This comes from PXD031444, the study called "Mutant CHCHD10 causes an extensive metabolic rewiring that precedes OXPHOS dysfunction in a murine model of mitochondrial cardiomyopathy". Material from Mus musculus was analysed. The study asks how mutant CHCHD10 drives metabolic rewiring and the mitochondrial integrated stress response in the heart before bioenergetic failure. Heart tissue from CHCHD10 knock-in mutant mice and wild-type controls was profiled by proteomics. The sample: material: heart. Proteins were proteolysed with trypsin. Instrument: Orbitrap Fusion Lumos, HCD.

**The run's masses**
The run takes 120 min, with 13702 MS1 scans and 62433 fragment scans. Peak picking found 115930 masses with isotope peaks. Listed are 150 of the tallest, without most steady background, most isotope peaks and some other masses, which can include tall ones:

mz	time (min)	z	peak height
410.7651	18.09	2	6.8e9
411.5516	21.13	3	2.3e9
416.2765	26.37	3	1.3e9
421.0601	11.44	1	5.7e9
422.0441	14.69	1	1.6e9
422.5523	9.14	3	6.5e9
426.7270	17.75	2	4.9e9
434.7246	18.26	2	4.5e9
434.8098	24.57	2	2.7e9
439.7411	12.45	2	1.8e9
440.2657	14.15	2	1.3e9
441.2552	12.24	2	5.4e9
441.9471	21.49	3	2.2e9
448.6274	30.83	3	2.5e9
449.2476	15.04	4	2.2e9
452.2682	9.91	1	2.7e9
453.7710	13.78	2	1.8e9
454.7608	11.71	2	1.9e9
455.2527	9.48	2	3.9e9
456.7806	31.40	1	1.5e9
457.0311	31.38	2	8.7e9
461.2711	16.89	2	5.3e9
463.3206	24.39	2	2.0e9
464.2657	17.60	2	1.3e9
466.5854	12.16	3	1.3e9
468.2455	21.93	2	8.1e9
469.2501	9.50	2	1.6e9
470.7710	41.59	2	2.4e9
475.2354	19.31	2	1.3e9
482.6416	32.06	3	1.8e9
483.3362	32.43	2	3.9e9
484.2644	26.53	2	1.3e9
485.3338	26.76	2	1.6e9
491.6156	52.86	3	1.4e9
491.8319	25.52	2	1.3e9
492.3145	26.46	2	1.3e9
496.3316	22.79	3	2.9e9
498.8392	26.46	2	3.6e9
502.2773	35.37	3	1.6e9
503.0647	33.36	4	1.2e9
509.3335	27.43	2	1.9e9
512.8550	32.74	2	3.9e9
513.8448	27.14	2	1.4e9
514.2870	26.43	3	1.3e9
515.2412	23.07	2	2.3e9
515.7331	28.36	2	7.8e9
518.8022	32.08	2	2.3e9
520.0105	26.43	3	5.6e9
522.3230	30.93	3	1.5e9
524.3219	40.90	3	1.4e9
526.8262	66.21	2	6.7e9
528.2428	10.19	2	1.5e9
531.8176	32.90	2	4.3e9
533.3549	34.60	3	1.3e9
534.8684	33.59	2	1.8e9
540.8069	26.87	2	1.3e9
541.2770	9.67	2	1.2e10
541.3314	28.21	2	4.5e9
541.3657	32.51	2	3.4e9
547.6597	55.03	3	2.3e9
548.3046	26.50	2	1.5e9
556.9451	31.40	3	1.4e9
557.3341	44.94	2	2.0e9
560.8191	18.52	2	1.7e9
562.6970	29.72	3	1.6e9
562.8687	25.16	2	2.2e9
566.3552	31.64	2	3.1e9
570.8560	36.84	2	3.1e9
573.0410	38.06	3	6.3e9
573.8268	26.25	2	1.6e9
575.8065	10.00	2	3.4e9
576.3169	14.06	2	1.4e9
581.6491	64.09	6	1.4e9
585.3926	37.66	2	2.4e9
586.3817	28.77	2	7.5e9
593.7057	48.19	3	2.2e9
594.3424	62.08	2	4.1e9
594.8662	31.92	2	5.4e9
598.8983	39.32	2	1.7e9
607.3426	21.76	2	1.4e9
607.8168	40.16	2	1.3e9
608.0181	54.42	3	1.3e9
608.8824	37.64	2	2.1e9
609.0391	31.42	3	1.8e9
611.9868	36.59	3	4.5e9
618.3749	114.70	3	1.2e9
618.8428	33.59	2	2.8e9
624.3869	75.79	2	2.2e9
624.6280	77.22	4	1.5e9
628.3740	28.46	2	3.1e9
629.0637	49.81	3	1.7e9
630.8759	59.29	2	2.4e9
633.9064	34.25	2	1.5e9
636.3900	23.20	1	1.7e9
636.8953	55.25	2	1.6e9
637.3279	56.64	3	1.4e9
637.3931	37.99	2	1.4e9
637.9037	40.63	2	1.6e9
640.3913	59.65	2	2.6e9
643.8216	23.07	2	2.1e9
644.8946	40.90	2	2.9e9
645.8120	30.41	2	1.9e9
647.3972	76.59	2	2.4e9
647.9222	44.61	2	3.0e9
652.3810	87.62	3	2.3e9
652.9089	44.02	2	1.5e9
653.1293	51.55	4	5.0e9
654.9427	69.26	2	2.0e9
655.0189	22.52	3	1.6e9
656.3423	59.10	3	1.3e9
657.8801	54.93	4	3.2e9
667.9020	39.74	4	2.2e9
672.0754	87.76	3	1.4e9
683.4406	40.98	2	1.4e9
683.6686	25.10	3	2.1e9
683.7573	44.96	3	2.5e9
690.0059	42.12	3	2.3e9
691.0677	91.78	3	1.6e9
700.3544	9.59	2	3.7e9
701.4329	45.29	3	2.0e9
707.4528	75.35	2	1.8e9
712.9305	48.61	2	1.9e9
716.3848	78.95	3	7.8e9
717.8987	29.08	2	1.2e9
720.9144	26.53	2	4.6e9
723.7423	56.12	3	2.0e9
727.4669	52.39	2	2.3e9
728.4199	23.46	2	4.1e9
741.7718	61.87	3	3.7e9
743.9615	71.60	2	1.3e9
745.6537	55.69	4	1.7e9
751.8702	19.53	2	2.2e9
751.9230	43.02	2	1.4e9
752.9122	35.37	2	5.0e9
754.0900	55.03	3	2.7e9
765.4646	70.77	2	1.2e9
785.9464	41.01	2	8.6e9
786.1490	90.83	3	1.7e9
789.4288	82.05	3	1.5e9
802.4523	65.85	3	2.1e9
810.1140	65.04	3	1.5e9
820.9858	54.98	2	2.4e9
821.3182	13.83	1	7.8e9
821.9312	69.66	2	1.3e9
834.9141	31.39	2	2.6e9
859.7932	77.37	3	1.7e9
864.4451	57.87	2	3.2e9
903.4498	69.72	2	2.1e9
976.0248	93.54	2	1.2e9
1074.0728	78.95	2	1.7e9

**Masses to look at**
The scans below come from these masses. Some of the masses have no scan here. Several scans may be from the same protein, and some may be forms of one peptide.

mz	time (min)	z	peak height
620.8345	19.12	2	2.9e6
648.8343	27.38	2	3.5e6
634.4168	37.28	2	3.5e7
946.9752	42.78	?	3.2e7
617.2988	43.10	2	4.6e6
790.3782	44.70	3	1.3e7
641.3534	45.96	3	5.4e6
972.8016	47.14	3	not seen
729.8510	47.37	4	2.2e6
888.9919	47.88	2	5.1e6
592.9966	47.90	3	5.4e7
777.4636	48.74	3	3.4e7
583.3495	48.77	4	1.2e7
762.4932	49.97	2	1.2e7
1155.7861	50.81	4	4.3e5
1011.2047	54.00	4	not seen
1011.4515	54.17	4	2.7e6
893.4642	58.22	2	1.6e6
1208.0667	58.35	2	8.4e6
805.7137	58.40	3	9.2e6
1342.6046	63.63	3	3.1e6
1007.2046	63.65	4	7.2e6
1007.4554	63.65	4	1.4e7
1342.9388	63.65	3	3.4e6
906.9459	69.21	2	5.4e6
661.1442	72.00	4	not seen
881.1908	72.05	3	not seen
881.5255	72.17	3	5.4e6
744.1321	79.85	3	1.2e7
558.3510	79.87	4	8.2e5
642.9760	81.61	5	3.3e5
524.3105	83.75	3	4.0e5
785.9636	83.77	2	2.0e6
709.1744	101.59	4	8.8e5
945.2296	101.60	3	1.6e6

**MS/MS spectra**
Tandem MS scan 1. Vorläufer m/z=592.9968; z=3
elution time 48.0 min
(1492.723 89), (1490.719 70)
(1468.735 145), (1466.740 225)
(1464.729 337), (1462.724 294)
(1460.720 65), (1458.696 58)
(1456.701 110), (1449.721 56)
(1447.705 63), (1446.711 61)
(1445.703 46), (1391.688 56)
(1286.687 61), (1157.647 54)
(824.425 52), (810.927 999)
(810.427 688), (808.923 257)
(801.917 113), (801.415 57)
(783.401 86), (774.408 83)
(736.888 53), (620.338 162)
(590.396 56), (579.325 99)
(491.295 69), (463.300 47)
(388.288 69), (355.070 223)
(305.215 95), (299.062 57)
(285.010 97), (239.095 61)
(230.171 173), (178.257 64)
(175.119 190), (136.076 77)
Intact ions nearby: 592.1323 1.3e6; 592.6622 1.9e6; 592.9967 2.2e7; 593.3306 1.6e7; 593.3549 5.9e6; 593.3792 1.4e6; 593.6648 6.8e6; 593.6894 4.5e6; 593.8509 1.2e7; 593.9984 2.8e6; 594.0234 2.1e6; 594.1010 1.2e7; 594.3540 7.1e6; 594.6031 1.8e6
Peak annotations:
175.119	y1 +R
1157.647	y6
579.325	y6^2
1286.687	y7 +E
491.295	b1 +[TMTpro]-W
620.338	b2 +E
783.401	b3 +Y
590.396	y2-NH3
463.300	a1
136.076	immonium Y
305.215	cleaved tag
Assignment: [TMTpro]-WEYC[Carbamidomethyl]NLK[TMTpro]R
Probability: 99%
From: Plasminogen (Plg, P20918)

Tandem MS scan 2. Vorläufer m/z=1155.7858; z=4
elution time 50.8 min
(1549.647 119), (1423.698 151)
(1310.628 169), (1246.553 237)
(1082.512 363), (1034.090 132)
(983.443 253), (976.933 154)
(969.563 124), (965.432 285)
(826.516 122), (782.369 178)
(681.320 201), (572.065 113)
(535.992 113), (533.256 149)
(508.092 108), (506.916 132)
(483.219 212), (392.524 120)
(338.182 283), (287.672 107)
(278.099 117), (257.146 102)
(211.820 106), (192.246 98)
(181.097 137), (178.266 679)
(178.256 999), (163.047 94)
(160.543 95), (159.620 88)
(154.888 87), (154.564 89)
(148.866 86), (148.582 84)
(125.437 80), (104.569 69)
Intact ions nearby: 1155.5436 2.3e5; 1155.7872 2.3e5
Peak annotations:
338.182	y2 +YR
681.320	b3 +[TMTpro]-C[Carbamidomethyl]SE
782.369	b4 +T
983.443	b7 +GGS
1082.512	b8 +V
1310.628	b10 +VE
1423.698	b11 +L
965.432	b7-H2O
Assignment: [TMTpro]-C[Carbamidomethyl]SETGGSVVELPTVSQEPSGPSDSETDC[Carbamidomethyl]M[Oxidation]YGNGK[TMTpro]DYR
Probability: 60%
Other contenders: none of these (40%)
From: Plasminogen (Plg, P20918), if the peptide is right

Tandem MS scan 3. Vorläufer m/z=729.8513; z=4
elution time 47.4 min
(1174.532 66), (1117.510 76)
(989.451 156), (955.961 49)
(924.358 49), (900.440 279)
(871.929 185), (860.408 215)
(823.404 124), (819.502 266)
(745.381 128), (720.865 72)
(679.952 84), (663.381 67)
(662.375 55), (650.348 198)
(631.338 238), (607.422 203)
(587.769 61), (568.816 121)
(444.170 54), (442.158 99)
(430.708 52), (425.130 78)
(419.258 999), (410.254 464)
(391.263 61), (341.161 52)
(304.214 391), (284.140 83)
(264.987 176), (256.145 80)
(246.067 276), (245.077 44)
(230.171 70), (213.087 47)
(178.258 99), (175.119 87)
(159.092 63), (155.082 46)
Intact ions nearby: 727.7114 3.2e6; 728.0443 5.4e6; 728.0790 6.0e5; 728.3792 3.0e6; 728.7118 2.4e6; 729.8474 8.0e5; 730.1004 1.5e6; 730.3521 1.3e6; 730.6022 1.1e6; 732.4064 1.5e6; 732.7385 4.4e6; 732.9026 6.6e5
Peak annotations:
175.119	y1 +R
607.422	y2 +K[TMTpro]
304.214	y2^2
819.502	y4 +PD
410.254	y4^2
568.816	y7^2 +TTD
650.348	y8^2 +Y
823.404	y10^2 +WC[Carbamidomethyl]
871.929	y11^2 +P
900.440	y12^2 +G
419.258	b1 +[TMTpro]-N
631.338	b3 +PD
745.381	b4 +N
860.408	b5 +D
989.451	b6 +E
1117.510	b7 +Q
1174.532	b8 +G
955.961	y13-NH3^2
391.263	a1
155.082	GP internal
213.087	PD internal
245.077	DE internal
256.145	PW-CO internal
284.140	PW internal
341.161	GPW internal
442.158	PDND internal
444.170	PWC[Carbamidomethyl] internal
159.092	immonium W
Assignment: [TMTpro]-NPDNDEQGPWC[Carbamidomethyl]YTTDPDK[TMTpro]R
Probability: 99%
From: Plasminogen (Plg, P20918)

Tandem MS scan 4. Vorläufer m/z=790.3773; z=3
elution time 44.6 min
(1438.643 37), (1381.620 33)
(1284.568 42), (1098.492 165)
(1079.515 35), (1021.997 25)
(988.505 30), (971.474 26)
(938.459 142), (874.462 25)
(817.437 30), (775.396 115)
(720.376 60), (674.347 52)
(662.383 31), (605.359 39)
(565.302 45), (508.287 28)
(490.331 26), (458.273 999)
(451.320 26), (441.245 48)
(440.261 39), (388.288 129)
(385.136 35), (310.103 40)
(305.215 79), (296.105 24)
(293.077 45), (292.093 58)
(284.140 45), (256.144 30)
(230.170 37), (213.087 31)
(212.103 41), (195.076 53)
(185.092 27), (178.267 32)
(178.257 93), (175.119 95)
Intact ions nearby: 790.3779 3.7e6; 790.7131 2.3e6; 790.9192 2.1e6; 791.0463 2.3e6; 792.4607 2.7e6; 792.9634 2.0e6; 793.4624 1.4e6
Peak annotations:
175.119	y1 +R
458.273	y4 +PSV
674.347	y6 +TD
775.396	y7 +T
938.459	y8 +Y
1098.492	y9 +C[Carbamidomethyl]
1284.568	y10 +W
1381.620	y11 +P
1438.643	y12 +G
1021.997	y15^2 +GDK[TMTpro]
1079.515	y16^2 +D
212.103	b2 +NP
988.505	b7
440.261	y4-H2O
441.245	y4-NH3
195.076	b2-NH3
310.103	b3-NH3
971.474	b7-NH3
185.092	PS internal
213.087	PD internal
256.144	PW-CO internal
284.140	PW internal
385.136	PDGD internal
490.331	K[TMTpro]G internal
605.359	GDK[TMTpro] internal
662.383	GDK[TMTpro]G internal
817.437	PDGDK[TMTpro] internal
874.462	PDGDK[TMTpro]G internal
305.215	cleaved tag
Assignment: NPDGDK[TMTpro]GPWC[Carbamidomethyl]YTTDPSVR
Probability: 99%
From: Plasminogen (Plg, P20918)

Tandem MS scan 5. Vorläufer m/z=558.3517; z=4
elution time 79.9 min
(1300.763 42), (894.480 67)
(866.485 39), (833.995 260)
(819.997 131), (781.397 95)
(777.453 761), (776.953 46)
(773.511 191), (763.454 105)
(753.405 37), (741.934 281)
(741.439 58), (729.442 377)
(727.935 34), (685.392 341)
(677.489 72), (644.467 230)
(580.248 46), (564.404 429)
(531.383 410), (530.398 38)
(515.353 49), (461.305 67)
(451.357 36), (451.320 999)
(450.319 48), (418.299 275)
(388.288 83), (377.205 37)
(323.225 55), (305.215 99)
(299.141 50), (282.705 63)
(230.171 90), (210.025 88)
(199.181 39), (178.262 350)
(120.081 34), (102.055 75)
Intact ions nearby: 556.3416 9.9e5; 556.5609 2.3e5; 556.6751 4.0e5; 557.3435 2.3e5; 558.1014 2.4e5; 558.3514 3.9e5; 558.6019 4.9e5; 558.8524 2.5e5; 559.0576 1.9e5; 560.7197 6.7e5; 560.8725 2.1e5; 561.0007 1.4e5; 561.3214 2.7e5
Peak annotations:
451.320	y1 +K[TMTpro]
564.404	y2 +L
282.705	y2^2
677.489	y3 +L
729.442	y10^2
418.299	b1 +[TMTpro]-L
531.383	b2 +I
644.467	b3 +L
773.511	b4 +E
685.392	b9^2
741.934	b10^2 +I
777.453	b11^2 +A
833.995	b12^2 +L
102.055	immonium E
305.215	cleaved tag
Assignment: [TMTpro]-LILEPNNRDIALLK[TMTpro]
Probability: 99%
From: Plasminogen (Plg, P20918)

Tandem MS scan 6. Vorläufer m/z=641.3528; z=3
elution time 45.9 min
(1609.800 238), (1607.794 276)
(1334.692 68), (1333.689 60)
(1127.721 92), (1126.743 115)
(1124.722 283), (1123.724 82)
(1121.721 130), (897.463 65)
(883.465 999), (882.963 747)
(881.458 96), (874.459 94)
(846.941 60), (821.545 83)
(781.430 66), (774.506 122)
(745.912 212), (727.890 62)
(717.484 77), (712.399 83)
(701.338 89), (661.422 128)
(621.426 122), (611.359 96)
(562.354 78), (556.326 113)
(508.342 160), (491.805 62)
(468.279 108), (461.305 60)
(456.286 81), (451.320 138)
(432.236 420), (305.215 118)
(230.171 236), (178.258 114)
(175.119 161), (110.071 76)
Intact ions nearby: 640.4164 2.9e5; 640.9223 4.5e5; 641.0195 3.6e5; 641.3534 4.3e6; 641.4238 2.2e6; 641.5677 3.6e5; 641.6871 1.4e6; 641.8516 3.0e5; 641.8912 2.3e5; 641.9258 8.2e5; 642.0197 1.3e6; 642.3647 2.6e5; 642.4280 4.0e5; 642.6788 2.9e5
Peak annotations:
175.119	y1 +R
432.236	y3 +AW
701.338	y6 +GPD
727.890	y10^2
468.279	b1 +[TMTpro]-Y
611.359	b5^2
745.912	b8^2 +GPD
781.430	b9^2 +A
305.215	cleaved tag
Assignment: [TMTpro]-YTGYK[TMTpro]GPDAWR
Probability: 99%
From: ERO1-like protein alpha (Ero1a, Q8R180)

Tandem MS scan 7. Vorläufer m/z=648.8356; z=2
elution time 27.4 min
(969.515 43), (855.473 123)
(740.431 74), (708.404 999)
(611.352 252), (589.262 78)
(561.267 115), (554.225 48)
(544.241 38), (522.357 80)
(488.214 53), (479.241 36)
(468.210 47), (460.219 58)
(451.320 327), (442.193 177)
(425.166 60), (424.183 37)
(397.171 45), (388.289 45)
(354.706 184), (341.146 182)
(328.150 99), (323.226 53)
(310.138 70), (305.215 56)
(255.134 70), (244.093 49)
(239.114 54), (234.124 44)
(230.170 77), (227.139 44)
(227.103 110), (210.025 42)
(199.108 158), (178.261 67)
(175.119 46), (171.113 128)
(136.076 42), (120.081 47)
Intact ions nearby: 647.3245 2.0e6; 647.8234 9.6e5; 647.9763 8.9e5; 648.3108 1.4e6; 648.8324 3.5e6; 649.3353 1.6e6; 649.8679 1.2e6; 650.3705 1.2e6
Peak annotations:
451.320	y1 +K[TMTpro]
611.352	y2 +C[Carbamidomethyl]
708.404	y3 +P
855.473	y4 +F
969.515	y5 +N
199.108	b2 +TP
328.150	b3 +E
442.193	b4 +N
589.262	b5 +F
310.138	b3-H2O
424.183	b4-H2O
425.166	b4-NH3
171.113	a2
561.267	a5
227.103	PE internal
244.093	EN internal
341.146	PEN internal
488.214	PENF internal
120.081	immonium F
305.215	cleaved tag
Assignment: TPENFPC[Carbamidomethyl]K[TMTpro]
Probability: 99%
From: Plasminogen (Plg, P20918)

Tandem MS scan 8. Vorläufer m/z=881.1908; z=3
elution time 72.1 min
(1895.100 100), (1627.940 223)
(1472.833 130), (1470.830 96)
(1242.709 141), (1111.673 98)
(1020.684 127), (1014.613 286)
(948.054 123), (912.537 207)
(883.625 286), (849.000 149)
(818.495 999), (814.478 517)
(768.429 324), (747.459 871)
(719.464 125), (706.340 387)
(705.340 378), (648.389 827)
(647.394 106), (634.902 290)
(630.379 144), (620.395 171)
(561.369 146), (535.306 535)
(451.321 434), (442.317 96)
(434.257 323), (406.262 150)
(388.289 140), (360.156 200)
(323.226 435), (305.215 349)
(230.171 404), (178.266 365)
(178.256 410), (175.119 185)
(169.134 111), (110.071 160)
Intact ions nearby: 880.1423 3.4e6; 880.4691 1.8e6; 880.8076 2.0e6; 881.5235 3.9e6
Peak annotations:
451.321	y1 +K[TMTpro]
883.625	y2 +K[TMTpro]
442.317	y2^2
1020.684	y3 +H
561.369	y4^2 +T
634.902	y5^2 +F
1627.940	y8 +PFD
814.478	y8^2
912.537	y10^2 +PV
1895.100	y11 +A
948.054	y11^2
434.257	b1 +[TMTpro]-E
535.306	b2 +T
648.389	b3 +I
747.459	b4 +V
818.495	b5 +A
1014.613	b7 +PV
1111.673	b8 +P
630.379	b3-H2O
406.262	a1
620.395	a3
719.464	a4
360.156	PFD internal
110.071	immonium H
305.215	cleaved tag
Assignment: [TMTpro]-ETIVAPVPFDFTHK[TMTpro]K[TMTpro]
Probability: 99%
From: Elongation factor G, mitochondrial (Gfm1, Q8K0D5)

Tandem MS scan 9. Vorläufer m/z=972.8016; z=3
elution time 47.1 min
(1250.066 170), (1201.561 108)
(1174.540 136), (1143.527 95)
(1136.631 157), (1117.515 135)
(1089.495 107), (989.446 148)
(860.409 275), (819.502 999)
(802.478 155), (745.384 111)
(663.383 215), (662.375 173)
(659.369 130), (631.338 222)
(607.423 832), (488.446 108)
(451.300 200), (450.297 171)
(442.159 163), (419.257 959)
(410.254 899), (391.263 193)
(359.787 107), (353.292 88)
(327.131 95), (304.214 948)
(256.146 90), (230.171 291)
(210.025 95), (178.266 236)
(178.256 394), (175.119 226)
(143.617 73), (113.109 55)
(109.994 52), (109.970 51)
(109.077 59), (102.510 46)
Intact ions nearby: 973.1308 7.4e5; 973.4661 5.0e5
Same neutral mass as scan 3, at another charge and at about the same time. Recurring here: that scan's b6, b7, b8, y1, y2, y2^2, y4 and y4^2.
Peak annotations:
175.119	y1 +R
607.423	y2 +K[TMTpro]
304.214	y2^2
819.502	y4 +PD
410.254	y4^2
1136.631	y7 +TTD
1143.527	y16^2
419.257	b1 +[TMTpro]-N
631.338	b3 +PD
745.384	b4 +N
860.409	b5 +D
989.446	b6 +E
1117.515	b7 +Q
1174.540	b8 +G
802.478	y4-NH3
391.263	a1
327.131	PDN internal
442.159	PDND internal
Assignment: [TMTpro]-NPDNDEQGPWC[Carbamidomethyl]YTTDPDK[TMTpro]R
Probability: 99%
From: Plasminogen (Plg, P20918)

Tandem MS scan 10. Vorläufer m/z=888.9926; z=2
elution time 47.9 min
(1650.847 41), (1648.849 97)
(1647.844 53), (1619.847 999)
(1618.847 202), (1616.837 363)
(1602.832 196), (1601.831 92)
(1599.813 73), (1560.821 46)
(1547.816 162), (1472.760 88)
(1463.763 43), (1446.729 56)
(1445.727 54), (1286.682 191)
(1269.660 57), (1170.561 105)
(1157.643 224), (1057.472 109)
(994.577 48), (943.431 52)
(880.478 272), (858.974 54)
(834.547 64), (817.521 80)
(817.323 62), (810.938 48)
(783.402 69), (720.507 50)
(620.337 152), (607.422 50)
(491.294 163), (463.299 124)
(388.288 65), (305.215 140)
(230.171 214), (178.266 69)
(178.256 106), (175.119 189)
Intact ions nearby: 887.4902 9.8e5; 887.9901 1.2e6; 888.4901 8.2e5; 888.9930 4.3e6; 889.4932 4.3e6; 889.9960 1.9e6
The same neutral mass as scan 1, at another charge and at about the same time. Shared peaks include scan 1's b1, b2, b3, y1, y6 and y7.
Peak annotations:
175.119	y1 +R
607.422	y2 +K[TMTpro]
720.507	y3 +L
834.547	y4 +N
994.577	y5 +C[Carbamidomethyl]
1157.643	y6 +Y
1286.682	y7 +E
491.294	b1 +[TMTpro]-W
620.337	b2 +E
783.402	b3 +Y
943.431	b4 +C[Carbamidomethyl]
1057.472	b5 +N
1170.561	b6 +L
817.521	y4-NH3
1269.660	y7-NH3
463.299	a1
880.478	prec-NH3^2
305.215	cleaved tag
Assignment: [TMTpro]-WEYC[Carbamidomethyl]NLK[TMTpro]R
Probability: 99%
From: Plasminogen (Plg, P20918)

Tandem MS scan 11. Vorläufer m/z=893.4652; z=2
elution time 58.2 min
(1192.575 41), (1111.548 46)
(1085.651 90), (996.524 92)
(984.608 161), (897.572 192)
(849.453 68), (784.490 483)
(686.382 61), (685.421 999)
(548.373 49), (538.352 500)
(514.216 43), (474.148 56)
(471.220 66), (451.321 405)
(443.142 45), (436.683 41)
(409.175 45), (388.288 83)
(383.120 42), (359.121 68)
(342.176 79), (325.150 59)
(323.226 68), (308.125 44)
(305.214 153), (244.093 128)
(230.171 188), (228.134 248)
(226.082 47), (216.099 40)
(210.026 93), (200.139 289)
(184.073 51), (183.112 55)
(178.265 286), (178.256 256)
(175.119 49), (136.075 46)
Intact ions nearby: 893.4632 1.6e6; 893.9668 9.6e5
Peak annotations:
451.321	y1 +K[TMTpro]
538.352	y2 +S
685.421	y3 +F
784.490	y4 +V
897.572	y5 +L
984.608	y6 +S
1085.651	y7 +T
228.134	b2 +NL
342.176	b3 +N
471.220	b4 +E
325.150	b3-NH3
200.139	a2
216.099	NE-CO internal
226.082	NE-H2O internal
244.093	NE internal
359.121	NED internal
474.148	NEDD internal
305.214	cleaved tag
Assignment: NLNEDDTSLVFSK[TMTpro]
Probability: 99%
From: Neurolysin, mitochondrial (Nln, Q91YP2)

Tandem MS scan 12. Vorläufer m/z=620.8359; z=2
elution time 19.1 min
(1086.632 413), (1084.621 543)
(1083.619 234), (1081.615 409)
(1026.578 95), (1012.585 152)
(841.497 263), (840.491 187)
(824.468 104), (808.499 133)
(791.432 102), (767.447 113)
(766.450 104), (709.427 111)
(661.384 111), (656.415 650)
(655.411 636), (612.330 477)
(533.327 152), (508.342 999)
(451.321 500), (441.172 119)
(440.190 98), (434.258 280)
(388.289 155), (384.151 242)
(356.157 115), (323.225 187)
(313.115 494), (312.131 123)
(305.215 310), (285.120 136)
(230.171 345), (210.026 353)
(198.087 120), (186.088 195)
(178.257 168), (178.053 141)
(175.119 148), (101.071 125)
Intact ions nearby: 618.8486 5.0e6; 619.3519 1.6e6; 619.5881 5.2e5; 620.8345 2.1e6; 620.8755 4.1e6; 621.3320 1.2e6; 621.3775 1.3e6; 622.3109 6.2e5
Peak annotations:
451.321	y1 +K[TMTpro]
508.342	y2 +G
655.411	y3 +F
840.491	y5 +GQ
766.450	y4-NH3
198.087	b2-H2O
312.131	b4-H2O
313.115	b4-NH3
384.151	b5-NH3
440.190	b6-H2O
441.172	b6-NH3
101.071	a1
612.330	prec-NH3^2
186.088	GQ internal
305.215	cleaved tag
Assignment: QSGGAGQFGK[TMTpro]
Probability: 90%
From: Elongation factor G, mitochondrial (Gfm1, Q8K0D5)

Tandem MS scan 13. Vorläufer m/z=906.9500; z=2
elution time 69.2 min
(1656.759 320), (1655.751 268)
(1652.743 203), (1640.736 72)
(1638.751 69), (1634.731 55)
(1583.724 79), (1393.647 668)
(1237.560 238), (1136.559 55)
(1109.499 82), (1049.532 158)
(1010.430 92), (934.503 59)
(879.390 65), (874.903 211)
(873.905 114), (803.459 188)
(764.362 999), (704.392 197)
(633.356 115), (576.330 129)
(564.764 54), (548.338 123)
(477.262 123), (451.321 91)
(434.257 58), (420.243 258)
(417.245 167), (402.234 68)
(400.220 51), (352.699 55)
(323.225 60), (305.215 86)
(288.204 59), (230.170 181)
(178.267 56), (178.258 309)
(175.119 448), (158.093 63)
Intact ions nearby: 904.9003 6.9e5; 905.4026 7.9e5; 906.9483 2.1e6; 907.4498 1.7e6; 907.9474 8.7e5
Peak annotations:
175.119	y1 +R
417.245	y3 +LE
764.362	y6 +SME
879.390	y7 +D
1010.430	y8 +M
1109.499	y9 +V
1237.560	y11 +GA
1393.647	y13 +GV
420.243	b1 +[TMTpro]-D
477.262	b2 +G
576.330	b3 +V
633.356	b4 +G
704.392	b5 +A
803.459	b6 +V
934.503	b7 +M
1049.532	b8 +D
1136.559	b9 +S
158.093	y1-NH3
400.220	y3-NH3
548.338	a3
305.215	cleaved tag
Assignment: [TMTpro]-DGVGAVMDSMELER
Probability: 90%
From: Elongation factor G, mitochondrial (Gfm1, Q8K0D5)

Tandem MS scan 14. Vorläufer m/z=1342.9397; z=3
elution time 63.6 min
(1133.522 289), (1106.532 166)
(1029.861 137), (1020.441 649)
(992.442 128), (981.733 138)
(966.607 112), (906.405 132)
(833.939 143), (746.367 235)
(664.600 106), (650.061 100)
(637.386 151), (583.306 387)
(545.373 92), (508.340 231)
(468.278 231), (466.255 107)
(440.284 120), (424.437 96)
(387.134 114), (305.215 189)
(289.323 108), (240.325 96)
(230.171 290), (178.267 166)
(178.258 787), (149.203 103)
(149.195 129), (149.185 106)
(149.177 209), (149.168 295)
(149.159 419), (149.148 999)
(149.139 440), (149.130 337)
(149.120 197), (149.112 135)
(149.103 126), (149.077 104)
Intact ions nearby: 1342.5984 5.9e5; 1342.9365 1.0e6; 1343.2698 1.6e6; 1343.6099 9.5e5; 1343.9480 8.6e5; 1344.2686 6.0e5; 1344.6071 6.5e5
Peak annotations:
508.340	y2 +GK[TMTpro]
637.386	y3 +E
468.278	b1 +[TMTpro]-Y
583.306	b2 +D
746.367	b3 +Y
906.405	b4 +C[Carbamidomethyl]
1020.441	b5 +N
1133.522	b6 +I
440.284	a1
992.442	a5
387.134	PEC[Carbamidomethyl] internal
305.215	cleaved tag
Assignment: [TMTpro]-YDYC[Carbamidomethyl]NIPEC[Carbamidomethyl]EEEC[Carbamidomethyl]MYC[Carbamidomethyl]SGEK[TMTpro]YEGK[TMTpro] at M+1
Probability: 90%
From: Plasminogen (Plg, P20918)

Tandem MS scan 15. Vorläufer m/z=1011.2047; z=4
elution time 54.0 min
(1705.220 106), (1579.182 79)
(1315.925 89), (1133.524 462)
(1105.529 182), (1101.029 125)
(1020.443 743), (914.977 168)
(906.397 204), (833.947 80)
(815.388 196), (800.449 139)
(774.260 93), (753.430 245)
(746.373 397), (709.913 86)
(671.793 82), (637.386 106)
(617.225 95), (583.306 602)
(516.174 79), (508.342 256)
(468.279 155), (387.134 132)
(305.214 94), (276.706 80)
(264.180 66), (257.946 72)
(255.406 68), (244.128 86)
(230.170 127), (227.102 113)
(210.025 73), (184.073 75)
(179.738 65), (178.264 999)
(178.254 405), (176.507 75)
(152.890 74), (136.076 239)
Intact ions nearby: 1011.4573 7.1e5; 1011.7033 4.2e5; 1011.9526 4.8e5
Peak annotations:
508.342	y2 +GK[TMTpro]
637.386	y3 +E
800.449	y4 +Y
709.913	y7^2 +GEK[TMTpro]
753.430	y8^2 +S
914.977	y10^2 +YC[Carbamidomethyl]
468.279	b1 +[TMTpro]-Y
583.306	b2 +D
746.373	b3 +Y
906.397	b4 +C[Carbamidomethyl]
1020.443	b5 +N
1133.524	b6 +I
1105.529	a6
227.102	PE internal
387.134	PEC[Carbamidomethyl] internal
516.174	PEC[Carbamidomethyl]E internal
774.260	PEC[Carbamidomethyl]EEE internal
136.076	immonium Y
305.214	cleaved tag
Assignment: [TMTpro]-YDYC[Carbamidomethyl]NIPEC[Carbamidomethyl]EEEC[Carbamidomethyl]M[Oxidation]YC[Carbamidomethyl]SGEK[TMTpro]YEGK[TMTpro]
Probability: 99%
From: Plasminogen (Plg, P20918)

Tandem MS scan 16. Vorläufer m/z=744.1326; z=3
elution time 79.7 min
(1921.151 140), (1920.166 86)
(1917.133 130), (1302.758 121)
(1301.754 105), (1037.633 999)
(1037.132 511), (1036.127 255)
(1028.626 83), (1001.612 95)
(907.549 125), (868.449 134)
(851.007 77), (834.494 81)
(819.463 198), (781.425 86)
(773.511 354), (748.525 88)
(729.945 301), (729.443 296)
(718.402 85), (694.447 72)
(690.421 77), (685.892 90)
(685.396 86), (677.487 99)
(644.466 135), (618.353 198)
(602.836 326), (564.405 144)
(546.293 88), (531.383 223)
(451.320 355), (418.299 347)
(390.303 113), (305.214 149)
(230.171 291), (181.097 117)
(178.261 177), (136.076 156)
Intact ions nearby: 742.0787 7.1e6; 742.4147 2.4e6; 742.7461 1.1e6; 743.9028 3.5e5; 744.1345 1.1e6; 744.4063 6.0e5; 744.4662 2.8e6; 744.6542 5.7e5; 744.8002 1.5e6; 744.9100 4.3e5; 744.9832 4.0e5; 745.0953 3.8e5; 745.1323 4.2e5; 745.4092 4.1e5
The same neutral mass as scan 5, in a different charge state and at about the same time. Shared peaks include scan 5's b2, b3, b4, b9^2, y1, y2, y3 and y10^2.
Peak annotations:
451.320	y1 +K[TMTpro]
564.405	y2 +L
677.487	y3 +L
748.525	y4 +A
729.443	y10^2
418.299	b1 +[TMTpro]-L
531.383	b2 +I
644.466	b3 +L
773.511	b4 +E
685.396	b9^2
390.303	a1
305.214	cleaved tag
685.892	b9^2 13C
729.945	y10^2 13C
Assignment: [TMTpro]-LILEPNNRDIALLK[TMTpro]
Probability: 99%
From: Plasminogen (Plg, P20918)

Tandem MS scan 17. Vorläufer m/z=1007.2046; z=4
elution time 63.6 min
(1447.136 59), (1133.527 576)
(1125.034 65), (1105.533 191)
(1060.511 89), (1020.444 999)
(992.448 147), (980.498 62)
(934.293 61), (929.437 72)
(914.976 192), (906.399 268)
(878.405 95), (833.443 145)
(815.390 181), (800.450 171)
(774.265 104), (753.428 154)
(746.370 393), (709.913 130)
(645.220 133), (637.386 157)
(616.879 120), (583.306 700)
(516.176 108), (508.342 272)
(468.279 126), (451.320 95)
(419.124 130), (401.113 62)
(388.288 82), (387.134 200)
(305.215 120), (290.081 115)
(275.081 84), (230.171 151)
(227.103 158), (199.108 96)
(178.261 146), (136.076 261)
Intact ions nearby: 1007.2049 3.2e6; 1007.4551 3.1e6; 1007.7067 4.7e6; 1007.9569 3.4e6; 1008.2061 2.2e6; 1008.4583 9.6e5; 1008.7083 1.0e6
Against scan 15, the neutral mass is about 16.00 Da lighter. Shared peaks include scan 15's b5, b6, y2, y3, y4, y7^2, y8^2 and y10^2.
Peak annotations:
451.320	y1 +K[TMTpro]
508.342	y2 +G
637.386	y3 +E
800.450	y4 +Y
616.879	y5^2 +K[TMTpro]
709.913	y7^2 +GE
753.428	y8^2 +S
833.443	y9^2 +C[Carbamidomethyl]
914.976	y10^2 +Y
980.498	y11^2 +M
1060.511	y12^2 +C[Carbamidomethyl]
1125.034	y13^2 +E
1447.136	y18^2
468.279	b1 +[TMTpro]-Y
583.306	b2 +D
746.370	b3 +Y
906.399	b4 +C[Carbamidomethyl]
1020.444	b5 +N
1133.527	b6 +I
878.405	a4
992.448	a5
1105.533	a6
199.108	PE-CO internal
227.103	PE internal
275.081	C[Carbamidomethyl]N internal
290.081	EC[Carbamidomethyl] internal
387.134	PEC[Carbamidomethyl] internal
401.113	EC[Carbamidomethyl]E-H2O internal
419.124	EC[Carbamidomethyl]E internal
516.176	PEC[Carbamidomethyl]E internal
645.220	PEC[Carbamidomethyl]EE internal
774.265	PEC[Carbamidomethyl]EEE internal
136.076	immonium Y
305.215	cleaved tag
Assignment: [TMTpro]-YDYC[Carbamidomethyl]NIPEC[Carbamidomethyl]EEEC[Carbamidomethyl]MYC[Carbamidomethyl]SGEK[TMTpro]YEGK[TMTpro]
Probability: 99%
From: Plasminogen (Plg, P20918)

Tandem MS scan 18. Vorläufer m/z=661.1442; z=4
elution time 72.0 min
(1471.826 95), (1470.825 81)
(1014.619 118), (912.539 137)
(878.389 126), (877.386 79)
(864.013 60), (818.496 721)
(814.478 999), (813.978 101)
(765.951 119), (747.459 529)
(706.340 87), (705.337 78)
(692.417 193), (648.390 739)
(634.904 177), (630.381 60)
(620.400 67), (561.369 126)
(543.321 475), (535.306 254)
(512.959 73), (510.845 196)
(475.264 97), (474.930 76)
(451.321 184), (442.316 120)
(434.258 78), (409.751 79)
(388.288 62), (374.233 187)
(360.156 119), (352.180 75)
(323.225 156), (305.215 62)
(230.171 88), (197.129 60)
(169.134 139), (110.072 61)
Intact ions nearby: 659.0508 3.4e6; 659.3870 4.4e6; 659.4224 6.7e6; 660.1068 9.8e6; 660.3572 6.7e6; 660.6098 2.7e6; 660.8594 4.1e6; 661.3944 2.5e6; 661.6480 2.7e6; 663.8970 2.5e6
The same neutral mass as scan 8, in a different charge state and at about the same time. Recurring here: scan 8's b5, b7, y1, y2^2, y4^2, y5^2, y8^2 and y10^2.
Peak annotations:
451.321	y1 +K[TMTpro]
442.316	y2^2 +K[TMTpro]
510.845	y3^2 +H
561.369	y4^2 +T
634.904	y5^2 +F
692.417	y6^2 +D
765.951	y7^2 +F
814.478	y8^2 +P
543.321	y8^3
864.013	y9^2 +V
912.539	y10^2 +P
434.258	b1 +[TMTpro]-E
535.306	b2 +T
648.390	b3 +I
747.459	b4 +V
818.496	b5 +A
1014.619	b7 +PV
630.381	b3-H2O
620.400	a3
169.134	PV-CO internal
197.129	PV internal
360.156	PFD internal
110.072	immonium H
305.215	cleaved tag
Assignment: [TMTpro]-ETIVAPVPFDFTHK[TMTpro]K[TMTpro]
Probability: 99%
From: Elongation factor G, mitochondrial (Gfm1, Q8K0D5)

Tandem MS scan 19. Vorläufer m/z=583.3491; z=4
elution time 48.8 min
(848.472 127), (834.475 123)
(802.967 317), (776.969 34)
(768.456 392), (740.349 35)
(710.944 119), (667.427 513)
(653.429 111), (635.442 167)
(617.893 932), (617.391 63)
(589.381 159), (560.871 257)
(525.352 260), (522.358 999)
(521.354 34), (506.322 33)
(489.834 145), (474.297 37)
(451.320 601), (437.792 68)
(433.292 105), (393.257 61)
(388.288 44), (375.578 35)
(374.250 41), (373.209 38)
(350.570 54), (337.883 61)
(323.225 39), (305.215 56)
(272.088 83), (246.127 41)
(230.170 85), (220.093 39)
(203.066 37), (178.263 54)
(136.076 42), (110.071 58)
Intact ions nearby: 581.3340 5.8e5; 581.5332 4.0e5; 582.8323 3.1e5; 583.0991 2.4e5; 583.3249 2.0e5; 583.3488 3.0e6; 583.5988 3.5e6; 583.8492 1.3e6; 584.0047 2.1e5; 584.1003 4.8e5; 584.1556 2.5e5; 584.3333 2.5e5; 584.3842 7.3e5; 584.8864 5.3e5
Peak annotations:
451.320	y1 +K[TMTpro]
522.358	y2 +A
635.442	y3 +L
433.292	b2^2 +[TMTpro]-K[TMTpro]Q
489.834	b3^2 +L
525.352	b4^2 +A
560.871	b5^2 +A
589.381	b6^2 +G
617.893	b7^2 +G
667.427	b8^2 +V
710.944	b9^2 +S
768.456	b10^2 +D
848.472	b11^2 +C[Carbamidomethyl]
203.066	SD internal
305.215	cleaved tag
Assignment: [TMTpro]-K[TMTpro]QLAAGGVSDC[Carbamidomethyl]LAK[TMTpro]
Probability: 99%
From: Plasminogen (Plg, P20918)

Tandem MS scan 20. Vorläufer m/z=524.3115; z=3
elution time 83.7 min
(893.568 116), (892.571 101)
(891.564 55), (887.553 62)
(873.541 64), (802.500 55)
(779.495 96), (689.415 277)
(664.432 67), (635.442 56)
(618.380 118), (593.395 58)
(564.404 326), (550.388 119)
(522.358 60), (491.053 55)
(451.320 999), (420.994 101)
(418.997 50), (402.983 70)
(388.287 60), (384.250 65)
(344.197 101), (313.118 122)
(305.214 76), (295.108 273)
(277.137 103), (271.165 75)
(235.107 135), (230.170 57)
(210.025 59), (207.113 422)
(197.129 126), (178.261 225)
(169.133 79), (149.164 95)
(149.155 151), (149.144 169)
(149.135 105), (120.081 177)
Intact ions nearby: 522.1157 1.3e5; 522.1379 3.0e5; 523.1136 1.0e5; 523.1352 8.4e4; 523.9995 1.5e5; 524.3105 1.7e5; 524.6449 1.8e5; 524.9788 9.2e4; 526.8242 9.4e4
Peak annotations:
451.320	y1 +K[TMTpro]
564.404	y2 +L
635.442	y3 +A
779.495	y5 +GS
892.571	y6 +L
235.107	b2 +SF
207.113	a2
169.133	PV-CO internal
197.129	PV internal
344.197	PVF internal
120.081	immonium F
305.214	cleaved tag
Assignment: SFTPVFLGSALK[TMTpro]
Probability: 99%
From: Elongation factor G, mitochondrial (Gfm1, Q8K0D5)

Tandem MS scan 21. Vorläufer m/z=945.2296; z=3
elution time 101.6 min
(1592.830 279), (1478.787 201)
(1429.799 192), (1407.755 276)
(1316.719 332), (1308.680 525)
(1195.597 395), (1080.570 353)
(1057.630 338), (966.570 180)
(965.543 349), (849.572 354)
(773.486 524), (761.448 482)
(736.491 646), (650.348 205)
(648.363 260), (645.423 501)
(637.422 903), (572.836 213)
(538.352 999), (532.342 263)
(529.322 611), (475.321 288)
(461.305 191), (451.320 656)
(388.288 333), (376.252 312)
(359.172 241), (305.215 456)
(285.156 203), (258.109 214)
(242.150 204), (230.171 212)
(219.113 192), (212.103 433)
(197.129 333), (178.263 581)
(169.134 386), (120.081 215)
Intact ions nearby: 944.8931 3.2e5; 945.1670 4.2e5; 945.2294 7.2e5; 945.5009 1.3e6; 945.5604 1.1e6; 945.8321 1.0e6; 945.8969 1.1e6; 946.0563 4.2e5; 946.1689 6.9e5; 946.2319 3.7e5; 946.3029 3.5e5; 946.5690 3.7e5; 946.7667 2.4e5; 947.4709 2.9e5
Peak annotations:
451.320	y1 +K[TMTpro]
538.352	y2 +S
637.422	y3 +V
736.491	y4 +V
849.572	y5 +L
376.252	b1 +[TMTpro]-A
475.321	b2 +V
532.342	b3 +G
645.423	b4 +I
773.486	b5 +Q
1057.630	b8 +GNL
1316.719	b11 +SGD
1429.799	b12 +L
242.150	IQ internal
285.156	GNL internal
305.215	cleaved tag
Assignment: [TMTpro]-AVGIQGNLSGDLLQSGGLLVVSK[TMTpro]
Probability: 99%
From: Prostamide/prostaglandin F synthase (Prxl2b, Q9DB60)

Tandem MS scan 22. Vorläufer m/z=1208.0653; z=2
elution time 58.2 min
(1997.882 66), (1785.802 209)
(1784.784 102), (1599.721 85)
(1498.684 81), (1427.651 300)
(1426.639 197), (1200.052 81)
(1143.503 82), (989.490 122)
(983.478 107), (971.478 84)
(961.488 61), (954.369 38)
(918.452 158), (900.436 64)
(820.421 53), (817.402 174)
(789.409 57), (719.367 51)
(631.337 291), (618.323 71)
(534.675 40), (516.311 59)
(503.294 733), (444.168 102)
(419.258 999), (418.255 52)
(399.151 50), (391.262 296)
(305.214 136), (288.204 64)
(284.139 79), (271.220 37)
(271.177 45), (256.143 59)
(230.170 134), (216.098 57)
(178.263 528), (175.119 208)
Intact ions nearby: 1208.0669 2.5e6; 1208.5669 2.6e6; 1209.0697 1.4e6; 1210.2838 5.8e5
Peak annotations:
175.119	y1 +R
288.204	y2 +L
503.294	y4 +SQ
618.323	y5 +D
719.367	y6 +T
820.421	y7 +T
983.478	y8 +Y
1143.503	y9 +C[Carbamidomethyl]
1426.639	y11 +PW
1784.784	y15
419.258	b1 +[TMTpro]-N
516.311	b2 +P
631.337	b3 +D
817.402	b5 +GE
918.452	b6 +T
989.490	b7 +A
271.177	y2-NH3
900.436	b6-H2O
971.478	b7-H2O
391.262	a1
789.409	a5
961.488	a7
216.098	SQ internal
256.143	PW-CO internal
284.139	PW internal
399.151	PDGE internal
444.168	PWC[Carbamidomethyl] internal
305.214	cleaved tag
1427.651	y11 13C
1785.802	y15 13C
Assignment: [TMTpro]-NPDGETAPWC[Carbamidomethyl]YTTDSQLR
Probability: 99%
From: Plasminogen (Plg, P20918)

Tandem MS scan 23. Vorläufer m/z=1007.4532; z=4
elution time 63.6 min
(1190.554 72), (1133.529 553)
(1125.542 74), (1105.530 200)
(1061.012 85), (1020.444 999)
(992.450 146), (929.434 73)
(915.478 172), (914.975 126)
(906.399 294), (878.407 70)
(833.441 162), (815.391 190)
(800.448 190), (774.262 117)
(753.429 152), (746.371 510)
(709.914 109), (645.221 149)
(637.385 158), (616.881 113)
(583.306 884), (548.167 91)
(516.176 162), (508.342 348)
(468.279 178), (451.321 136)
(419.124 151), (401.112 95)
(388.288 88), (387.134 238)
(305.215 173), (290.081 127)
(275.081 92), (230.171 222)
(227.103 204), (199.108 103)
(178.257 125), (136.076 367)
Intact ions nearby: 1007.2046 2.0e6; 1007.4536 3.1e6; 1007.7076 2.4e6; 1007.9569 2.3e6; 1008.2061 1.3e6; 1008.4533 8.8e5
Peak annotations:
451.321	y1 +K[TMTpro]
508.342	y2 +G
637.385	y3 +E
800.448	y4 +Y
616.881	y5^2 +K[TMTpro]
709.914	y7^2 +GE
753.429	y8^2 +S
833.441	y9^2 +C[Carbamidomethyl]
914.975	y10^2 +Y
468.279	b1 +[TMTpro]-Y
583.306	b2 +D
746.371	b3 +Y
906.399	b4 +C[Carbamidomethyl]
1020.444	b5 +N
1133.529	b6 +I
878.407	a4
992.450	a5
1105.530	a6
199.108	PE-CO internal
227.103	PE internal
275.081	C[Carbamidomethyl]N internal
290.081	EC[Carbamidomethyl] internal
387.134	PEC[Carbamidomethyl] internal
401.112	EC[Carbamidomethyl]E-H2O internal
419.124	EC[Carbamidomethyl]E internal
516.176	PEC[Carbamidomethyl]E internal
548.167	EC[Carbamidomethyl]EE internal
645.221	PEC[Carbamidomethyl]EE internal
774.262	PEC[Carbamidomethyl]EEE internal
136.076	immonium Y
305.215	cleaved tag
915.478	y10^2 13C
Assignment: [TMTpro]-YDYC[Carbamidomethyl]NIPEC[Carbamidomethyl]EEEC[Carbamidomethyl]MYC[Carbamidomethyl]SGEK[TMTpro]YEGK[TMTpro] at M+1
Probability: 99%
From: Plasminogen (Plg, P20918)

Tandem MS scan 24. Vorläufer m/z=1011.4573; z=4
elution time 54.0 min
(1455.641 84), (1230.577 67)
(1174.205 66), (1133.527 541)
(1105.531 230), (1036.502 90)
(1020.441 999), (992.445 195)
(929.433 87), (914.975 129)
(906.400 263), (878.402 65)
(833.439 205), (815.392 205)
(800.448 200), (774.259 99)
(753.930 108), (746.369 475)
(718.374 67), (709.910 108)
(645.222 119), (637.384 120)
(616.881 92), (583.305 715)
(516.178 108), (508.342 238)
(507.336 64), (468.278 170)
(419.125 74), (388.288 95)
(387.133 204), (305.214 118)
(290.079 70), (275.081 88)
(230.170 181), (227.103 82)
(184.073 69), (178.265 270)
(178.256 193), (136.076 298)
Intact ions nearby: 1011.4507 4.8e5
Peak annotations:
508.342	y2 +GK[TMTpro]
637.384	y3 +E
800.448	y4 +Y
616.881	y5^2 +K[TMTpro]
709.910	y7^2 +GE
833.439	y9^2 +C[Carbamidomethyl]S
914.975	y10^2 +Y
468.278	b1 +[TMTpro]-Y
583.305	b2 +D
746.369	b3 +Y
906.400	b4 +C[Carbamidomethyl]
1020.441	b5 +N
1133.527	b6 +I
1230.577	b7 +P
718.374	a3
878.402	a4
992.445	a5
1105.531	a6
227.103	PE internal
275.081	C[Carbamidomethyl]N internal
290.079	EC[Carbamidomethyl] internal
387.133	PEC[Carbamidomethyl] internal
419.125	EC[Carbamidomethyl]E internal
516.178	PEC[Carbamidomethyl]E internal
645.222	PEC[Carbamidomethyl]EE internal
774.259	PEC[Carbamidomethyl]EEE internal
136.076	immonium Y
305.214	cleaved tag
Assignment: [TMTpro]-YDYC[Carbamidomethyl]NIPEC[Carbamidomethyl]EEEC[Carbamidomethyl]M[Oxidation]YC[Carbamidomethyl]SGEK[TMTpro]YEGK[TMTpro] at M+1
Probability: 90%
Other contenders: [TMTpro]-YDYC[Carbamidomethyl]NIP[Oxidation]EC[Carbamidomethyl]EEEC[Carbamidomethyl]MYC[Carbamidomethyl]SGEK[TMTpro]YEGK[TMTpro] at M+1 (5%)
From: Plasminogen (Plg, P20918)

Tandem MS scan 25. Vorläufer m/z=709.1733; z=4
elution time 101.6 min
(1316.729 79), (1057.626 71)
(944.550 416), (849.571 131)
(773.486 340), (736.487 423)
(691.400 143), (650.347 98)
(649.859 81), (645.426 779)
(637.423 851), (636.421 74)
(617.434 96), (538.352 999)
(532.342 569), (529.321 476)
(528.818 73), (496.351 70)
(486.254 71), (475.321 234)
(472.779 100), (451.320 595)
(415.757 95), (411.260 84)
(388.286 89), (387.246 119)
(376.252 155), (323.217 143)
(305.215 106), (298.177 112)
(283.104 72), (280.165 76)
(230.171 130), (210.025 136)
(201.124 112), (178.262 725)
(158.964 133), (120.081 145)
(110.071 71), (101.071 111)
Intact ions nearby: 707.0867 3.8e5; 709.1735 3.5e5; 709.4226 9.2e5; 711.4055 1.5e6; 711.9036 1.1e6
The same neutral mass as scan 21, at another charge and at about the same time. Shared peaks include that scan's b4, b5, b8, y1, y2, y3, y4 and y5.
Peak annotations:
451.320	y1 +K[TMTpro]
538.352	y2 +S
637.423	y3 +V
736.487	y4 +V
849.571	y5 +L
376.252	b1 +[TMTpro]-A
475.321	b2 +V
532.342	b3 +G
645.426	b4 +I
773.486	b5 +Q
944.550	b7 +GN
1057.626	b8 +L
617.434	a4
201.124	LS internal
101.071	immonium Q
305.215	cleaved tag
Assignment: [TMTpro]-AVGIQGNLSGDLLQSGGLLVVSK[TMTpro]
Probability: 99%
From: Prostamide/prostaglandin F synthase (Prxl2b, Q9DB60)

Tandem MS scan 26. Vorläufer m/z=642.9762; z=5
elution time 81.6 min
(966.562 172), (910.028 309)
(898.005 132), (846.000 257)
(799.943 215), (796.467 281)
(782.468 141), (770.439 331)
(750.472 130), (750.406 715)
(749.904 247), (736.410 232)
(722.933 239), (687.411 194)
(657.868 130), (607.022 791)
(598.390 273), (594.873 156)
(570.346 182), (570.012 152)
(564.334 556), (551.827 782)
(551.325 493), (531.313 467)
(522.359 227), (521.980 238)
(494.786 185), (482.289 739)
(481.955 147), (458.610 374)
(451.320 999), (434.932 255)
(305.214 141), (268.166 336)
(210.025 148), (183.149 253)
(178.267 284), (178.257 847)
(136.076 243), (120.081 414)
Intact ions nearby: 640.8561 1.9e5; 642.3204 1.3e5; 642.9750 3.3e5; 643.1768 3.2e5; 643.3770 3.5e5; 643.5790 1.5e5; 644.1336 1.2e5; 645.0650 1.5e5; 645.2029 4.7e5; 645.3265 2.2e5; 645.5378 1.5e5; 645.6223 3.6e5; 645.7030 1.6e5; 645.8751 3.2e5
Peak annotations:
451.320	y1 +K[TMTpro]
598.390	y2 +F
770.439	y4 +GD
594.873	b5^2
434.932	b6^3 +N
687.411	b7^2 +A
458.610	b7^3
722.933	b8^2 +A
482.289	b8^3
796.467	b9^2 +F
531.313	b9^3
846.000	b10^2 +V
564.334	b10^3
910.028	b11^2 +Q
607.022	b11^3
966.562	b12^2 +I
268.166	PIG internal
120.081	immonium F
305.214	cleaved tag
Assignment: [TMTpro]-SK[TMTpro]LNHNAAFVQIPIGLEGDFK[TMTpro]
Probability: 99%
From: Elongation factor G, mitochondrial (Gfm1, Q8K0D5)

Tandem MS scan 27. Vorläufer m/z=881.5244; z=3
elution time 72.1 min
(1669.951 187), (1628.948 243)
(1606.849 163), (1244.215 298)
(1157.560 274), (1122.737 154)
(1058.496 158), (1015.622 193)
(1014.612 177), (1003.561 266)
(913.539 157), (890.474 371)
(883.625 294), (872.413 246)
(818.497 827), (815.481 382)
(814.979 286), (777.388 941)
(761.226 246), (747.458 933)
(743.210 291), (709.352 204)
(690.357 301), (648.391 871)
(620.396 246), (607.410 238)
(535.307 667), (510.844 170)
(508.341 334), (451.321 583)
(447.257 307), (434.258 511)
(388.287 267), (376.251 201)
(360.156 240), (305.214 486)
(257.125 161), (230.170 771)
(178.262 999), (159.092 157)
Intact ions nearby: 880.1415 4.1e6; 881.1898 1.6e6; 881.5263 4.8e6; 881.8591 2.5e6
Peak annotations:
451.321	y1 +K[TMTpro]
883.625	y2 +K[TMTpro]
510.844	y3^2 +H
434.258	b1 +[TMTpro]-E
535.307	b2 +T
648.391	b3 +I
747.458	b4 +V
818.497	b5 +A
1014.612	b7 +PV
620.396	a3
360.156	PFD internal
305.214	cleaved tag
1015.622	b7 13C
Assignment: [TMTpro]-ETIVAPVPFDFTHK[TMTpro]K[TMTpro] at M+1
Probability: 99%
From: Elongation factor G, mitochondrial (Gfm1, Q8K0D5)

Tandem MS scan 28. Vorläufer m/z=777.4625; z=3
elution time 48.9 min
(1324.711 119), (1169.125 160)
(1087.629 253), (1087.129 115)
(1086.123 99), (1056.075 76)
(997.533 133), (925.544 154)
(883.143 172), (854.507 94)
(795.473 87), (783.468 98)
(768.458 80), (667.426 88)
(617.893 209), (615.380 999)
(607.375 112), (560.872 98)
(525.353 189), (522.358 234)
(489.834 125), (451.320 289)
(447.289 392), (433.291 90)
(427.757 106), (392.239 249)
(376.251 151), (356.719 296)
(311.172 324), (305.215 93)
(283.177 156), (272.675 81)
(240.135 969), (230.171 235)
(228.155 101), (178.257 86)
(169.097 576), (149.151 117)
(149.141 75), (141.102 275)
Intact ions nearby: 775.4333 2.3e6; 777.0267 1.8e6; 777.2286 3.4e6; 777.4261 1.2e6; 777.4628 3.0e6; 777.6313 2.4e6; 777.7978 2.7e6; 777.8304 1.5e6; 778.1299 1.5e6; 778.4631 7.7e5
Same neutral mass as scan 19, in a different charge state and at about the same time. Recurring here: that scan's b3^2, b4^2, b5^2, b7^2, b8^2, b10^2, y1 and y2.
Peak annotations:
451.320	y1 +K[TMTpro]
522.358	y2 +A
795.473	y4 +C[Carbamidomethyl]L
997.533	y6 +SD
433.291	b2^2 +[TMTpro]-K[TMTpro]Q
489.834	b3^2 +L
525.353	b4^2 +A
560.872	b5^2 +A
617.893	b7^2 +GG
667.426	b8^2 +V
768.458	b10^2 +SD
305.215	cleaved tag
Assignment: [TMTpro]-K[TMTpro]QLAAGGVSDC[Carbamidomethyl]LAK[TMTpro]
Probability: 99%
From: Plasminogen (Plg, P20918)

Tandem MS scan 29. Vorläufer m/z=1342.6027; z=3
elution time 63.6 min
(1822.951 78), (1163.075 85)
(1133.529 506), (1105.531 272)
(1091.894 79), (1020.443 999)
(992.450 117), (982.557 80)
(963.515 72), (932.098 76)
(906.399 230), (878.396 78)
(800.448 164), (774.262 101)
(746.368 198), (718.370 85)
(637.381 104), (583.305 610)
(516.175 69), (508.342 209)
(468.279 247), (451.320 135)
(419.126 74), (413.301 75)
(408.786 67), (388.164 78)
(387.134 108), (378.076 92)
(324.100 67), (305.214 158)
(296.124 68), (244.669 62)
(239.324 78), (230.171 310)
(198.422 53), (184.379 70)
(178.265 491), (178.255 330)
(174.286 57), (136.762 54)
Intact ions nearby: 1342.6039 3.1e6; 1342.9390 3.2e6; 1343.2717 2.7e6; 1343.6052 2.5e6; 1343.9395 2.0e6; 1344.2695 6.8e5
The same neutral mass as scan 17, at another charge and at about the same time. The peaks in common include scan 17's b3, b4, b5, b6, y1, y2, y3 and y4.
Peak annotations:
451.320	y1 +K[TMTpro]
508.342	y2 +G
637.381	y3 +E
800.448	y4 +Y
468.279	b1 +[TMTpro]-Y
583.305	b2 +D
746.368	b3 +Y
906.399	b4 +C[Carbamidomethyl]
1020.443	b5 +N
1133.529	b6 +I
718.370	a3
992.450	a5
1105.531	a6
324.100	YC[Carbamidomethyl] internal
387.134	PEC[Carbamidomethyl] internal
388.164	C[Carbamidomethyl]NI internal
419.126	EC[Carbamidomethyl]E internal
516.175	PEC[Carbamidomethyl]E internal
774.262	PEC[Carbamidomethyl]EEE internal
305.214	cleaved tag
Assignment: [TMTpro]-YDYC[Carbamidomethyl]NIPEC[Carbamidomethyl]EEEC[Carbamidomethyl]MYC[Carbamidomethyl]SGEK[TMTpro]YEGK[TMTpro]
Probability: 90%
From: Plasminogen (Plg, P20918)

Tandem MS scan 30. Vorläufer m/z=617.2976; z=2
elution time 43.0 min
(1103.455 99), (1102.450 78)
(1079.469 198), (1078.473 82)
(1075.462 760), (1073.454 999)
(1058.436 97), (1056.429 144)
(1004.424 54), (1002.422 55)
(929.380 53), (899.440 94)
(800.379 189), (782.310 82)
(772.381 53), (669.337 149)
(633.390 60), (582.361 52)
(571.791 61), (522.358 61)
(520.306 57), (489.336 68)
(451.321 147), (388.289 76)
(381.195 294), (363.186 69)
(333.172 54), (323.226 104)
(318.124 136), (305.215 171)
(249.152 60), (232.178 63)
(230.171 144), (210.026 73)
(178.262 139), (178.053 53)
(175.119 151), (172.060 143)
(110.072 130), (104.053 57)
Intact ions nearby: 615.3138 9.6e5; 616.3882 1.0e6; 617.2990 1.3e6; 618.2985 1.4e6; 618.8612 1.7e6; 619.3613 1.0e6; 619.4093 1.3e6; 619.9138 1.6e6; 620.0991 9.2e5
Peak annotations:
175.119	y1 +R
782.310	y6
669.337	b3 +[TMTpro]-FGC[Carbamidomethyl]
800.379	b4 +M
899.440	b5 +V
318.124	y2-NH3
772.381	a4
104.053	immonium M
305.215	cleaved tag
Assignment: [TMTpro]-FGC[Carbamidomethyl]MVC[Carbamidomethyl]R
Probability: 99%
From: Prostamide/prostaglandin F synthase (Prxl2b, Q9DB60)

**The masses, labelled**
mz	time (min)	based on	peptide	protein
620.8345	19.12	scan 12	QSGGAGQFGK[TMTpro]	Gfm1
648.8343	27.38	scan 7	TPENFPC[Carbamidomethyl]K[TMTpro]	Plg
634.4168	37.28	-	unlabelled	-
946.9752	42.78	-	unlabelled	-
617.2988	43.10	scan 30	[TMTpro]-FGC[Carbamidomethyl]MVC[Carbamidomethyl]R	Prxl2b
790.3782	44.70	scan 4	NPDGDK[TMTpro]GPWC[Carbamidomethyl]YTTDPSVR	Plg
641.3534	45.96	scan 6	[TMTpro]-YTGYK[TMTpro]GPDAWR	Ero1a
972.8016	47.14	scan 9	[TMTpro]-NPDNDEQGPWC[Carbamidomethyl]YTTDPDK[TMTpro]R	Plg
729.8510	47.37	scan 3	[TMTpro]-NPDNDEQGPWC[Carbamidomethyl]YTTDPDK[TMTpro]R	Plg
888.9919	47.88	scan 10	[TMTpro]-WEYC[Carbamidomethyl]NLK[TMTpro]R	Plg
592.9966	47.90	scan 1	[TMTpro]-WEYC[Carbamidomethyl]NLK[TMTpro]R	Plg
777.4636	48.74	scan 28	[TMTpro]-K[TMTpro]QLAAGGVSDC[Carbamidomethyl]LAK[TMTpro]	Plg
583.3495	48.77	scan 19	[TMTpro]-K[TMTpro]QLAAGGVSDC[Carbamidomethyl]LAK[TMTpro]	Plg
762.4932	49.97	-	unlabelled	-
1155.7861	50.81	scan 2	[TMTpro]-C[Carbamidomethyl]SETGGSVVELPTVSQEPSGPSDSETDC[Carbamidomethyl]M[Oxidation]YGNGK[TMTpro]DYR (uncertain)	Plg, if the peptide is right
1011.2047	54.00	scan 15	[TMTpro]-YDYC[Carbamidomethyl]NIPEC[Carbamidomethyl]EEEC[Carbamidomethyl]M[Oxidation]YC[Carbamidomethyl]SGEK[TMTpro]YEGK[TMTpro]	Plg
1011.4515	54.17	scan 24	[TMTpro]-YDYC[Carbamidomethyl]NIPEC[Carbamidomethyl]EEEC[Carbamidomethyl]M[Oxidation]YC[Carbamidomethyl]SGEK[TMTpro]YEGK[TMTpro] at M+1 (site uncertain)	Plg
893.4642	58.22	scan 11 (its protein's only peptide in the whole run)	NLNEDDTSLVFSK[TMTpro]	Nln (rests on one peptide)
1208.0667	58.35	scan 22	[TMTpro]-NPDGETAPWC[Carbamidomethyl]YTTDSQLR	Plg
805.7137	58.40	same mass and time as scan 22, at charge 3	[TMTpro]-NPDGETAPWC[Carbamidomethyl]YTTDSQLR	Plg
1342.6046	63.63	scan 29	[TMTpro]-YDYC[Carbamidomethyl]NIPEC[Carbamidomethyl]EEEC[Carbamidomethyl]MYC[Carbamidomethyl]SGEK[TMTpro]YEGK[TMTpro]	Plg
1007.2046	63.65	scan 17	[TMTpro]-YDYC[Carbamidomethyl]NIPEC[Carbamidomethyl]EEEC[Carbamidomethyl]MYC[Carbamidomethyl]SGEK[TMTpro]YEGK[TMTpro]	Plg
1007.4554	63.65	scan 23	[TMTpro]-YDYC[Carbamidomethyl]NIPEC[Carbamidomethyl]EEEC[Carbamidomethyl]MYC[Carbamidomethyl]SGEK[TMTpro]YEGK[TMTpro] at M+1	Plg
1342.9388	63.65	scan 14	[TMTpro]-YDYC[Carbamidomethyl]NIPEC[Carbamidomethyl]EEEC[Carbamidomethyl]MYC[Carbamidomethyl]SGEK[TMTpro]YEGK[TMTpro] at M+1	Plg
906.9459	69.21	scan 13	[TMTpro]-DGVGAVMDSMELER	Gfm1
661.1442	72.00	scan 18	[TMTpro]-ETIVAPVPFDFTHK[TMTpro]K[TMTpro]	Gfm1
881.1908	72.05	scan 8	[TMTpro]-ETIVAPVPFDFTHK[TMTpro]K[TMTpro]	Gfm1
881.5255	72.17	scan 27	[TMTpro]-ETIVAPVPFDFTHK[TMTpro]K[TMTpro] at M+1	Gfm1
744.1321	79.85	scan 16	[TMTpro]-LILEPNNRDIALLK[TMTpro]	Plg
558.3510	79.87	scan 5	[TMTpro]-LILEPNNRDIALLK[TMTpro]	Plg
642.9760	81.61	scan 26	[TMTpro]-SK[TMTpro]LNHNAAFVQIPIGLEGDFK[TMTpro]	Gfm1
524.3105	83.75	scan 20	SFTPVFLGSALK[TMTpro]	Gfm1
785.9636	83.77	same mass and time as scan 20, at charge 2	SFTPVFLGSALK[TMTpro]	Gfm1
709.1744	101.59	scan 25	[TMTpro]-AVGIQGNLSGDLLQSGGLLVVSK[TMTpro]	Prxl2b
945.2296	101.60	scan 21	[TMTpro]-AVGIQGNLSGDLLQSGGLLVVSK[TMTpro]	Prxl2b

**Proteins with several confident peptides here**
- Scans 1, 3, 4, 5, 7, 9, 10, 14, 15, 16, 17, 19, 22, 23, 24, 28 and 29: 8 peptides of Plasminogen (Plg, P20918). These scans cover residues 39-52, 154-196, 310-317, 326-343, 428-453 and 659-672 of its 812 residues. Scan 2 may belong here too.
- Scans 8, 12, 13, 18, 20, 26 and 27: 5 peptides of Elongation factor G, mitochondrial (Gfm1, Q8K0D5). These scans cover residues 84-97, 193-213, 292-303 and 527-551 of its 751 residues.
- Scans 21, 25 and 30: 2 peptides of Prostamide/prostaglandin F synthase (Prxl2b, Q9DB60). These scans cover residues 42-48 and 131-153 of its 201 residues.